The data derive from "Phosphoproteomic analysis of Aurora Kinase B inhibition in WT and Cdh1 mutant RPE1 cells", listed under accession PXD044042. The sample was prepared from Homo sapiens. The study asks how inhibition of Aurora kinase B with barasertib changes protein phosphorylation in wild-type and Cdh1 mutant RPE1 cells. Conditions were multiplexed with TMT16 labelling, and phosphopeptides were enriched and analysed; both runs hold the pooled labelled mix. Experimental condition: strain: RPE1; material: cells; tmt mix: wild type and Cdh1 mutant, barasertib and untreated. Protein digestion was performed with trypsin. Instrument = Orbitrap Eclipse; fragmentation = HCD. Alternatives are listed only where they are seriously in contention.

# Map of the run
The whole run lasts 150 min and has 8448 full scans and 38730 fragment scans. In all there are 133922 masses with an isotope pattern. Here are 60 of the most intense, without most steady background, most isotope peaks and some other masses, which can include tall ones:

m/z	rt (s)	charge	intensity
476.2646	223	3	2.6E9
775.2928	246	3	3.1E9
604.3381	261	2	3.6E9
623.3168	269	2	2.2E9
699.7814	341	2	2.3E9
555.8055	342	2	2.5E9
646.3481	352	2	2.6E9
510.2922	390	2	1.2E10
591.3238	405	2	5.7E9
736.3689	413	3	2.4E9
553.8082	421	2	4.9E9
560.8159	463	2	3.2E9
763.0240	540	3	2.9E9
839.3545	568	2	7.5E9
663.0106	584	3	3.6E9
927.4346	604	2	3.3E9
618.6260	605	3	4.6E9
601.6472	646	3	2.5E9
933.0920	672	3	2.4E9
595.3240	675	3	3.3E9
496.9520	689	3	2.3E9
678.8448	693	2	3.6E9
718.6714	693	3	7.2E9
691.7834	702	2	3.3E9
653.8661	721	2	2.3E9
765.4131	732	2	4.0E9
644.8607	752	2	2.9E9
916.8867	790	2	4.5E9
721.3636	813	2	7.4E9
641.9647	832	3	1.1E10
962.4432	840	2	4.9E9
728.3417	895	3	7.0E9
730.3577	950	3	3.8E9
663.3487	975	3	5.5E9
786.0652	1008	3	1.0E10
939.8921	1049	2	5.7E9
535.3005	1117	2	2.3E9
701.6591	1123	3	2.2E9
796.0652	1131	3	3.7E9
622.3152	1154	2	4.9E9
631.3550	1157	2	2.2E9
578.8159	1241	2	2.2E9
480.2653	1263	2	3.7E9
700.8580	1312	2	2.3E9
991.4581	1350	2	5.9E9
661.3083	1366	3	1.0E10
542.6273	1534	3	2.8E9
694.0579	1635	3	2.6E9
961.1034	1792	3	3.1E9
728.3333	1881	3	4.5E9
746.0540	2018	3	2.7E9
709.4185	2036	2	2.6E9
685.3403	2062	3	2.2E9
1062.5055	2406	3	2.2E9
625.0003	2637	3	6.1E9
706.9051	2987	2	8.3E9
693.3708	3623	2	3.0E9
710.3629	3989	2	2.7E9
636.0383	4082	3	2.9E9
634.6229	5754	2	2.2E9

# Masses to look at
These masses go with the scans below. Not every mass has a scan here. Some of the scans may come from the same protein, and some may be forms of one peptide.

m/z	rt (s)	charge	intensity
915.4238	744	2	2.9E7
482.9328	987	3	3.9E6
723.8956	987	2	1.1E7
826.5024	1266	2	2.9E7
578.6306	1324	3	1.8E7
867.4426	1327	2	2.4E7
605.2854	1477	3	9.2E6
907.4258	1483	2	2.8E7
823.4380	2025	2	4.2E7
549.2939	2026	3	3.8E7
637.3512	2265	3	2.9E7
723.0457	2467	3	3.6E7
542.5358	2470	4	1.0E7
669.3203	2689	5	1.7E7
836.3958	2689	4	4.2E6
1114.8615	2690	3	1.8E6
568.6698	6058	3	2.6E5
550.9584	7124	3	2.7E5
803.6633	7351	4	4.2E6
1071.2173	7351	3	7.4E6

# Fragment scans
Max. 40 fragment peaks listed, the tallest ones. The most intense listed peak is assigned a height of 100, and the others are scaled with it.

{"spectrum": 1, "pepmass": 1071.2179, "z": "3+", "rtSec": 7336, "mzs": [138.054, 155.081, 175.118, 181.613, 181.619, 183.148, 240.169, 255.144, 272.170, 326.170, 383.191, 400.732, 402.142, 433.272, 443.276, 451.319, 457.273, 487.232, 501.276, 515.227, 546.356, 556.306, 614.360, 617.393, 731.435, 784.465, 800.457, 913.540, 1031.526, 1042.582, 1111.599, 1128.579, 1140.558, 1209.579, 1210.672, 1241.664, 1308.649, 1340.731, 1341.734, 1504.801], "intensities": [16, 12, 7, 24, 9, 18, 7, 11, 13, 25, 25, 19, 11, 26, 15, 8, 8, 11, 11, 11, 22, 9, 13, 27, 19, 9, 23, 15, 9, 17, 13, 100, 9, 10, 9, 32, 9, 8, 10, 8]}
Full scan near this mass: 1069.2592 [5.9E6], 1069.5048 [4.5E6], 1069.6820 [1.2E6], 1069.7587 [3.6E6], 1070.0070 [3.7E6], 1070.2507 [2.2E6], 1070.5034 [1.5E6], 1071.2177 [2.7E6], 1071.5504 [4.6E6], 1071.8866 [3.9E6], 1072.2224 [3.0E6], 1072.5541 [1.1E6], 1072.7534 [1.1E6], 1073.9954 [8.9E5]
Peak assignments: {"y1 +R": 175.118, "y2 +P": 272.170, "y5 +ASA": 501.276, "y6 +I": 614.360, "y8 +GI": 784.465, "y10 +SC[Carbamidomethyl]": 1031.526, "y11 +P": 1128.579, "y12 +L": 1241.664, "y13 +V": 1340.731, "b1 +[TMTpro]-Q": 433.272, "b2 +L": 546.356, "b3 +A": 617.393, "b4 +N": 731.435, "b7 +S[Phospho]LE": 1140.558, "y2-NH3": 255.144, "b5-H3PO4": 800.457, "b6-H3PO4": 913.540, "b7-H3PO4": 1042.582, "b8-H2O": 1209.579, "b9-H2O": 1308.649, "internal-GP": 155.081, "internal-PID": 326.170, "internal-GPID": 383.191, "internal-PSC[Carbamidomethyl]G": 402.142, "internal-PSC[Carbamidomethyl]GI": 515.227, "y13 isotope": 1341.734}
Peptide candidates:
* [TMTpro]-QLANS[Phospho]LESVGPIDYVLPSC[Carbamidomethyl]GIIASAPR	0.99

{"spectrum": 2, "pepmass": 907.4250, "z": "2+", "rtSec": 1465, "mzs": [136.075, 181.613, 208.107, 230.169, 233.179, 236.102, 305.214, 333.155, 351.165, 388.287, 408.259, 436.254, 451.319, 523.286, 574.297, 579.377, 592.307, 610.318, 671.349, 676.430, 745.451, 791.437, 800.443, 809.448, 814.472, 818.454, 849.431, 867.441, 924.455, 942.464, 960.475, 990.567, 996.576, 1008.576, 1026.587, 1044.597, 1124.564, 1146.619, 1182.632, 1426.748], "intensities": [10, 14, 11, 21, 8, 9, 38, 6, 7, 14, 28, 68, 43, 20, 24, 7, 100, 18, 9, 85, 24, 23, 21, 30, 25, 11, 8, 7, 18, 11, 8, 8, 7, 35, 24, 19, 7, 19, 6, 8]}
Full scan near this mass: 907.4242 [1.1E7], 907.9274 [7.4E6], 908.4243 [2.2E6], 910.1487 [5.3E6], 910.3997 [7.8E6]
Peak assignments: {"y1 +K[TMTpro]": 451.319, "y2 +Q": 579.377, "y3 +P": 676.430, "y7": 1124.564, "b1 +[TMTpro]-M": 436.254, "b2 +S": 523.286, "y4-H3PO4": 745.451, "y7-H3PO4": 1026.587, "b3-H3PO4": 592.307, "a1": 408.259, "tag ion": 305.214}
Peptide candidates:
* [TMTpro]-MSS[Phospho]PPSS[Phospho]PQK[TMTpro]	0.90

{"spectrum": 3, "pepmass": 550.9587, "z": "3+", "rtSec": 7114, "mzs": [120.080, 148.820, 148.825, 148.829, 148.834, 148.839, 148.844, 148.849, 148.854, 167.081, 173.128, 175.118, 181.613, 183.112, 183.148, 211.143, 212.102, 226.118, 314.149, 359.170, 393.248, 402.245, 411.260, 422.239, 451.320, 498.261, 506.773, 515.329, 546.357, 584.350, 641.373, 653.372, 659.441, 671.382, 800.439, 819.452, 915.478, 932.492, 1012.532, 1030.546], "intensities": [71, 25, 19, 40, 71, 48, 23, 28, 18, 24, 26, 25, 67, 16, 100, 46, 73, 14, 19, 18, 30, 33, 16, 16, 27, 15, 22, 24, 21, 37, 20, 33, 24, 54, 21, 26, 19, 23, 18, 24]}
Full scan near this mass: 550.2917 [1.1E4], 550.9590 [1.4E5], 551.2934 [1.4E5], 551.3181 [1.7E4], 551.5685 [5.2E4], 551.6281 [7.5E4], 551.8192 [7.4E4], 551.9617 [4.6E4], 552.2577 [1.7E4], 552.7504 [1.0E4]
Peak assignments: none made
Peptide candidates: no confident match

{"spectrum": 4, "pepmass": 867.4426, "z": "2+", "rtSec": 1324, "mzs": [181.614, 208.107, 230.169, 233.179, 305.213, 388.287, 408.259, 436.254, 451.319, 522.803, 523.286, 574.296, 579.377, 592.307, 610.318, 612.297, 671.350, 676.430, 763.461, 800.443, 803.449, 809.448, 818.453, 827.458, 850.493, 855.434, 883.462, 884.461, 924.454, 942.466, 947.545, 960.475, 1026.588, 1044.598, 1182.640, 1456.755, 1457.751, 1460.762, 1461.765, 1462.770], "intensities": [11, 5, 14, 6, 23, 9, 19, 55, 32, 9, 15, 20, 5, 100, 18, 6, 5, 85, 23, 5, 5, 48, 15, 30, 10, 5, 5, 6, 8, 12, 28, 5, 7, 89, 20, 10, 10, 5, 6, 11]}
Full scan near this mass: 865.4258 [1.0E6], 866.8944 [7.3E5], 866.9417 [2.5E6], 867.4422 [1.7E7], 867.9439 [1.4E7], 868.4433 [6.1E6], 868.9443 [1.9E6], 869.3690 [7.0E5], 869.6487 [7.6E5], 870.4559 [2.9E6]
Relative to scan 2, the neutral mass is about 79.96 Da lighter. Shared peaks include that scan's b1, b2, y1, y2 and y3. Moved by the same mass: that scan's y7 to 1044.598.
Peak assignments: {"y1 +K[TMTpro]": 451.319, "y2 +Q": 579.377, "y3 +P": 676.430, "y4 +S": 763.461, "y5 +S": 850.493, "y6 +P": 947.545, "y7 +P": 1044.598, "y7++": 522.803, "b1 +[TMTpro]-M": 436.254, "b2 +S": 523.286, "y7-H2O": 1026.588, "b3-H3PO4": 592.307, "b7-H3PO4": 960.475, "a1": 408.259, "precursor-H3PO4++": 818.453, "tag ion": 305.213}
Peptide candidates:
* [TMTpro]-MSS[Phospho]PPSSPQK[TMTpro]	0.99

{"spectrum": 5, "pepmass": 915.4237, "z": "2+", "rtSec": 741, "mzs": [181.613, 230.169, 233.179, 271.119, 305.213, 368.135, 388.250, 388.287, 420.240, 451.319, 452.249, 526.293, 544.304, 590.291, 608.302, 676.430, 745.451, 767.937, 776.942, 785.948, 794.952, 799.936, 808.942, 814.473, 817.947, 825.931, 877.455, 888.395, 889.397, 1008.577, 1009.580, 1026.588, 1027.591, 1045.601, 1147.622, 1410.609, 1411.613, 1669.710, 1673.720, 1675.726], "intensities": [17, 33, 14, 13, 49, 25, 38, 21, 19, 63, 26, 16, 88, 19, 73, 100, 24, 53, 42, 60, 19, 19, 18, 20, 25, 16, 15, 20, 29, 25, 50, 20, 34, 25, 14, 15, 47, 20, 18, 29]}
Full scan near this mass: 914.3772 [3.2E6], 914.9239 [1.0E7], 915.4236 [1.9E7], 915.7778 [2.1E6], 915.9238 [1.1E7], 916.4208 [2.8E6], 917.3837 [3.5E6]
Against scan 2, the neutral mass is about 16.00 Da heavier. Shared peaks include scan 2's y1 and y3. Moved by the same mass: scan 2's b1 to 452.249.
Peak assignments: {"y1 +K[TMTpro]": 451.319, "y3 +PQ": 676.430, "b1 +[TMTpro]-M[Oxidation]": 452.249, "y4-H3PO4": 745.451, "y7-H3PO4": 1026.588, "b3-H3PO4": 608.302, "tag ion": 305.213}
Peptide candidates:
* [TMTpro]-M[Oxidation]SS[Phospho]PPSS[Phospho]PQK[TMTpro]	0.75
* [TMTpro]-M[Oxidation]S[Phospho]SPPSS[Phospho]PQK[TMTpro]	0.20
Localization is not certain.

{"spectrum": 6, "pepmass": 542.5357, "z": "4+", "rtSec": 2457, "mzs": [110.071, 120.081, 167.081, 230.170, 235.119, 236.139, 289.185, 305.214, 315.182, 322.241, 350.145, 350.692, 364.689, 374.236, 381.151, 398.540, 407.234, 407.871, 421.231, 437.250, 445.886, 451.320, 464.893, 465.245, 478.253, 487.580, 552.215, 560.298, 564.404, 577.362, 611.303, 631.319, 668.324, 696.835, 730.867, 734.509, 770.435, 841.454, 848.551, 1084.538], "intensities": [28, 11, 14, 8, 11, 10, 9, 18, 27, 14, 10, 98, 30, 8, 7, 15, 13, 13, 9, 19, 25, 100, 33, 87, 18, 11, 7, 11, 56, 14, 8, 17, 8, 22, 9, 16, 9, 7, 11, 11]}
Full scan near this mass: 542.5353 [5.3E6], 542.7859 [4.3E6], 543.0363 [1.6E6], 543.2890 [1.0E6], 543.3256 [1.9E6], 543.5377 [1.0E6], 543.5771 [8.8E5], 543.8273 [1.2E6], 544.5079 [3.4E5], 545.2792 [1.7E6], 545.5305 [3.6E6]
Peak assignments: {"y1 +K[TMTpro]": 451.320, "y2 +I": 564.404, "y4 +GL": 734.509, "y5 +N": 848.551, "b1 +[TMTpro]-C[Carbamidomethyl]": 465.245, "b3-H3PO4": 631.319, "b5-H3PO4": 841.454, "b7-H3PO4": 1084.538, "b8-H3PO4++": 611.303, "b9-H3PO4++": 668.324, "b10-H3PO4++": 696.835, "a1": 437.250, "internal-NEH": 381.151, "imm(H)": 110.071, "tag ion": 305.214}
Peptide candidates:
* [TMTpro]-C[Carbamidomethyl]PS[Phospho]PINEHNGLIK[TMTpro]	0.99

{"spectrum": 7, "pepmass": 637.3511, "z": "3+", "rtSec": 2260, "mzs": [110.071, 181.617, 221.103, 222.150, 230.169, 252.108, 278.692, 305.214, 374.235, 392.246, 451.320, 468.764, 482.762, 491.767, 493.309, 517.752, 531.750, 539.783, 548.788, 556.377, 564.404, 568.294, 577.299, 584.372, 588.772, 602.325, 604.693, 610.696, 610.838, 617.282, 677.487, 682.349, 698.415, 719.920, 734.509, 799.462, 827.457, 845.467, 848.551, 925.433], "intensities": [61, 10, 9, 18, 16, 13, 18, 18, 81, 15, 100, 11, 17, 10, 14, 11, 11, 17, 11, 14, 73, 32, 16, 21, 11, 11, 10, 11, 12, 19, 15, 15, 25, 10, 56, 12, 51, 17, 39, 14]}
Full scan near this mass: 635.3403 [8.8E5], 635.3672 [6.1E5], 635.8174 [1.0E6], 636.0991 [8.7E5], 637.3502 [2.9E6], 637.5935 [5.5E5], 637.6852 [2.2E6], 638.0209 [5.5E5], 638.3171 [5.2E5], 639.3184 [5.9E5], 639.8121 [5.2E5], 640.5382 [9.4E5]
Relative to scan 6, the neutral mass is about 257.08 Da lighter. The peaks in common include that scan's y1, y2, y4 and y5.
Peak assignments: {"y1 +K[TMTpro]": 451.320, "y2 +I": 564.404, "y3 +L": 677.487, "y4 +G": 734.509, "y5 +N": 848.551, "y6++ +H": 493.309, "y10++": 719.920, "b3 +[TMTpro]-S[Phospho]PI": 682.349, "b5 +NE": 925.433, "b6++ +H": 531.750, "b7++ +N": 588.772, "b8++ +G": 617.282, "b3-H3PO4": 584.372, "b4-H3PO4": 698.415, "b5-H3PO4": 827.457, "b6-H3PO4++": 482.762, "b7-H3PO4++": 539.783, "b8-H3PO4++": 568.294, "precursor-H3PO4+++": 604.693, "internal-HN": 252.108, "imm(H)": 110.071, "tag ion": 305.214}
Peptide candidates:
* [TMTpro]-S[Phospho]PINEHNGLIK[TMTpro]	0.99

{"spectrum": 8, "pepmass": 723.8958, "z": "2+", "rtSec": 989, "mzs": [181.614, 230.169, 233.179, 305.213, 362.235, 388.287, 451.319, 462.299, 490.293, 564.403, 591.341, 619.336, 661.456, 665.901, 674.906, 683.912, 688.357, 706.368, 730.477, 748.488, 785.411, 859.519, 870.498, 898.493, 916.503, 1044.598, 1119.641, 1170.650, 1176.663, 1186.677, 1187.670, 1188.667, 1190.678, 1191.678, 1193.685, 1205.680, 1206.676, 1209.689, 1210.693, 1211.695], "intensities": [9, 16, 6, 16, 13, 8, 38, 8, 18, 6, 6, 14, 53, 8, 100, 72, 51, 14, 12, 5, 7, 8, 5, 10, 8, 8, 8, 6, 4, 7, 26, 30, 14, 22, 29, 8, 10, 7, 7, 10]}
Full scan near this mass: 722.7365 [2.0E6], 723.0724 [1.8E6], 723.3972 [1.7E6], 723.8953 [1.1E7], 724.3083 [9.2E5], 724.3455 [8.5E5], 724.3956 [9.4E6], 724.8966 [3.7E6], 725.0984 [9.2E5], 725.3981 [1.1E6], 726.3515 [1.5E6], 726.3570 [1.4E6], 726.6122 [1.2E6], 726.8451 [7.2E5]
Peak assignments: {"y1 +K[TMTpro]": 451.319, "y2 +L": 564.403, "y3 +P": 661.456, "b1 +[TMTpro]-G": 362.235, "b2 +Q": 490.293, "b3 +E": 619.336, "y4-H3PO4": 730.477, "y5-H3PO4": 859.519, "b4-H3PO4": 688.357, "b5-H3PO4": 785.411, "b6-H3PO4": 898.493, "a2": 462.299, "a3": 591.341, "precursor-H3PO4++": 674.906, "tag ion": 305.213}
Peptide candidates:
* [TMTpro]-GQES[Phospho]PLK[TMTpro]	0.99

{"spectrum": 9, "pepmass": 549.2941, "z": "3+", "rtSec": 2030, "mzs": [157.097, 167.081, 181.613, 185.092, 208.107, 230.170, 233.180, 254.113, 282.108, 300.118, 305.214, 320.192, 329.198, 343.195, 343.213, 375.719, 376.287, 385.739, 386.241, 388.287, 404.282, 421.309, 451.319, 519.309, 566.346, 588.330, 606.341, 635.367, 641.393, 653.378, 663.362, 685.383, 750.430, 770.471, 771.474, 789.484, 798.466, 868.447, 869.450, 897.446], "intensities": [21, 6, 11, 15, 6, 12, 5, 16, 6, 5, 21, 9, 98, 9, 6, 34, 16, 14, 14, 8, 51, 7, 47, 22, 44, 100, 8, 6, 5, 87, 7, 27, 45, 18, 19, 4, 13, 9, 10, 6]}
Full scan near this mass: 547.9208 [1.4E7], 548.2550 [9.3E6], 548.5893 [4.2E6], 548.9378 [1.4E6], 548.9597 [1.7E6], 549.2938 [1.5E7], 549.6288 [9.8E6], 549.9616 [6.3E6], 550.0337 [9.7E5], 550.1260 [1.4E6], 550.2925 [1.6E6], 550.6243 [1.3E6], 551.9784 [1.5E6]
Peak assignments: {"y1 +K[TMTpro]": 451.319, "y2 +D": 566.346, "y3 +S": 653.378, "y4 +P": 750.430, "y4++": 375.719, "b1 +[TMTpro]-V": 404.282, "b2 +D": 519.309, "y3-H2O": 635.367, "b3-H3PO4": 588.330, "b4-H3PO4": 685.383, "b5-H3PO4": 798.466, "a1": 376.287, "internal-PS-CO": 157.097, "internal-PS-H2O": 167.081, "internal-PS": 185.092, "internal-PSD-H2O": 282.108, "internal-PSD": 300.118, "tag ion": 305.214}
Peptide candidates:
* [TMTpro]-VDS[Phospho]PLPSDK[TMTpro]	0.99

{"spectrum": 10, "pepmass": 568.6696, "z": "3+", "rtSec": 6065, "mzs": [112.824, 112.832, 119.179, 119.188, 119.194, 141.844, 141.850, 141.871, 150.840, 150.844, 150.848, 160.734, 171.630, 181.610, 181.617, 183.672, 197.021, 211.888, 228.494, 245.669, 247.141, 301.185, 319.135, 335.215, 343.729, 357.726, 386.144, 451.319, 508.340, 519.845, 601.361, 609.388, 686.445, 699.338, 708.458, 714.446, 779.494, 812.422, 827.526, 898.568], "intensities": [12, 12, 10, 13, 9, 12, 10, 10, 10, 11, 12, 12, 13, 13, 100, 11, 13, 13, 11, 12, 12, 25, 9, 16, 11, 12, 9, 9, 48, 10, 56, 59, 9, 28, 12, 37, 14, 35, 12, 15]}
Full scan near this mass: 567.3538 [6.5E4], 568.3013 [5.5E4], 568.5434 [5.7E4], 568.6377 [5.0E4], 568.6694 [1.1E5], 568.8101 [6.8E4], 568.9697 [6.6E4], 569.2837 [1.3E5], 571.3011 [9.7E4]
Peak assignments: {"y1 +K[TMTpro]": 451.319, "y2 +G": 508.340, "y3 +T": 609.388, "y4 +V": 708.458, "y5 +A": 779.494, "b3 +[TMTpro]-VS[Phospho]Q": 699.338, "b4 +L": 812.422, "b3-H3PO4": 601.361, "b4-H3PO4": 714.446, "b5-H3PO4": 827.526, "b6-H3PO4": 898.568}
Peptide candidates:
* [TMTpro]-VS[Phospho]QLLAVTGK[TMTpro]	0.99

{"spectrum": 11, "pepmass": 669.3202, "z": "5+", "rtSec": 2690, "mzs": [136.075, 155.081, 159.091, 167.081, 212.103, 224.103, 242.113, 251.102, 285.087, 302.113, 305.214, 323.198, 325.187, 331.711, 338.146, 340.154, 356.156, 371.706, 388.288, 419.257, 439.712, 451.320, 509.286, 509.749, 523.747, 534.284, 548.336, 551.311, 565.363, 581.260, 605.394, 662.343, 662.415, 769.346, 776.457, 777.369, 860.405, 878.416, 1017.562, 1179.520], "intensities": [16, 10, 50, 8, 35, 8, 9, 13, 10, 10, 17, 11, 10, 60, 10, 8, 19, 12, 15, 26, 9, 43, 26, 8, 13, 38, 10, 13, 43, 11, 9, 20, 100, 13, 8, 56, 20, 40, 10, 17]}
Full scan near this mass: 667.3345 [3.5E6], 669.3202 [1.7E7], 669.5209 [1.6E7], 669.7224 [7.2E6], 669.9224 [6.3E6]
Peak assignments: {"y1 +K[TMTpro]": 451.320, "y2 +N": 565.363, "y3 +P": 662.415, "y3++": 331.711, "y4 +N": 776.457, "y7 +PGS": 1017.562, "y7++": 509.286, "b1 +[TMTpro]-N": 419.257, "b2 +D": 534.284, "b3 +Q": 662.343, "b4 +D": 777.369, "b5 +T": 878.416, "b7 +WD": 1179.520, "y2-NH3": 548.336, "y3-NH3++": 323.198, "b5-H2O": 860.405, "internal-PG": 155.081, "internal-NP": 212.103, "internal-PGS-H2O": 224.103, "internal-PGS": 242.113, "internal-WD": 302.113, "internal-PNL": 325.187, "internal-PGSN": 356.156, "imm(Y)": 136.075, "imm(W)": 159.091, "tag ion": 305.214}
Peptide candidates:
* [TMTpro]-NDQDTWDYTNPNLSGQGDPGSNPNK[TMTpro]	0.90

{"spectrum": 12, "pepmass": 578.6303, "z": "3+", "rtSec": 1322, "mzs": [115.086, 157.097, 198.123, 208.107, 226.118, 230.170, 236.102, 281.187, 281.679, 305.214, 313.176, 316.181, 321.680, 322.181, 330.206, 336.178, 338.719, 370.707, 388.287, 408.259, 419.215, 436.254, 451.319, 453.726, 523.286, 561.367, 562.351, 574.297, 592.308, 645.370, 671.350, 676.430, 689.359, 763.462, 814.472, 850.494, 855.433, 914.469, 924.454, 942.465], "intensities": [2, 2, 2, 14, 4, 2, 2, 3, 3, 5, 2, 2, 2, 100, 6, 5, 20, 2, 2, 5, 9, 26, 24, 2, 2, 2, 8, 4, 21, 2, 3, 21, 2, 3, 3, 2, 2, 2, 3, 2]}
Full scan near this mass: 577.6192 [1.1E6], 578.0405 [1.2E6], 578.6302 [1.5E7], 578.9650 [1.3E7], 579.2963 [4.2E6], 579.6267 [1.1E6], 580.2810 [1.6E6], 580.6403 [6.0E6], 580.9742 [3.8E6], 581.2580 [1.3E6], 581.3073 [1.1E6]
The same neutral mass as scan 4, at another charge and at about the same time. Shared peaks include that scan's b1, b2, y1, y3, y4 and y5.
Peak assignments: {"y1 +K[TMTpro]": 451.319, "y3 +PQ": 676.430, "y3++": 338.719, "y4 +S": 763.462, "y5 +S": 850.494, "b1 +[TMTpro]-M": 436.254, "b2 +S": 523.286, "y2-H2O": 561.367, "y2-NH3": 562.351, "y2-NH3++": 281.679, "y3-NH3++": 330.206, "b3-H3PO4": 592.308, "b4-H3PO4": 689.359, "a1": 408.259, "internal-PQ-CO": 198.123, "internal-PQ": 226.118, "tag ion": 305.214}
Peptide candidates:
* [TMTpro]-MSS[Phospho]PPSSPQK[TMTpro]	0.98

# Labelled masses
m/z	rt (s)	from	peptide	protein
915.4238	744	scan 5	[TMTpro]-M[Oxidation]SS[Phospho]PPSS[Phospho]PQK[TMTpro] (site uncertain)	FNDC3A
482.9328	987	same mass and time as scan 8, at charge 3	[TMTpro]-GQES[Phospho]PLK[TMTpro]	INPP5F
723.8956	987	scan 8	[TMTpro]-GQES[Phospho]PLK[TMTpro]	INPP5F
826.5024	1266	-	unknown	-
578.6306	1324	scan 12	[TMTpro]-MSS[Phospho]PPSSPQK[TMTpro]	FNDC3A
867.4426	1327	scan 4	[TMTpro]-MSS[Phospho]PPSSPQK[TMTpro]	FNDC3A
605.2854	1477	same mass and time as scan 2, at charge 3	[TMTpro]-MSS[Phospho]PPSS[Phospho]PQK[TMTpro]	FNDC3A
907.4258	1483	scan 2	[TMTpro]-MSS[Phospho]PPSS[Phospho]PQK[TMTpro]	FNDC3A
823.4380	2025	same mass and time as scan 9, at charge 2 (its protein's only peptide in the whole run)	[TMTpro]-VDS[Phospho]PLPSDK[TMTpro]	TMEM115 (rests on one peptide)
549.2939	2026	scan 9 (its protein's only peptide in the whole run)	[TMTpro]-VDS[Phospho]PLPSDK[TMTpro]	TMEM115 (rests on one peptide)
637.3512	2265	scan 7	[TMTpro]-S[Phospho]PINEHNGLIK[TMTpro]	FNDC3A
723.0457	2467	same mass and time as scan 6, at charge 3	[TMTpro]-C[Carbamidomethyl]PS[Phospho]PINEHNGLIK[TMTpro]	FNDC3A
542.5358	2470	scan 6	[TMTpro]-C[Carbamidomethyl]PS[Phospho]PINEHNGLIK[TMTpro]	FNDC3A
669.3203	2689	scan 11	[TMTpro]-NDQDTWDYTNPNLSGQGDPGSNPNK[TMTpro]	HNRNPL
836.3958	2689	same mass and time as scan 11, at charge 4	[TMTpro]-NDQDTWDYTNPNLSGQGDPGSNPNK[TMTpro]	HNRNPL
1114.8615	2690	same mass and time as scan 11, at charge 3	[TMTpro]-NDQDTWDYTNPNLSGQGDPGSNPNK[TMTpro]	HNRNPL
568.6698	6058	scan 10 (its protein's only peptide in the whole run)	[TMTpro]-VS[Phospho]QLLAVTGK[TMTpro]	CBFB (rests on one peptide)
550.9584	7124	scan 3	unknown	-
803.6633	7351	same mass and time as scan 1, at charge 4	[TMTpro]-QLANS[Phospho]LESVGPIDYVLPSC[Carbamidomethyl]GIIASAPR	INPP5F
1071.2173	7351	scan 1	[TMTpro]-QLANS[Phospho]LESVGPIDYVLPSC[Carbamidomethyl]GIIASAPR	INPP5F

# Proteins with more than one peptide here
- Scans 1 and 8: 2 peptides of Phosphatidylinositide phosphatase SAC2 (INPP5F, Q9Y2H2). These scans cover residues 874-900 and 932-938 of its 1132 residues.
- Scans 2, 4, 5, 6, 7 and 12: 3 peptides of Fibronectin type-III domain-containing protein 3A (FNDC3A, Q9Y2H6). These scans cover residues 201-223 of its 1198 residues.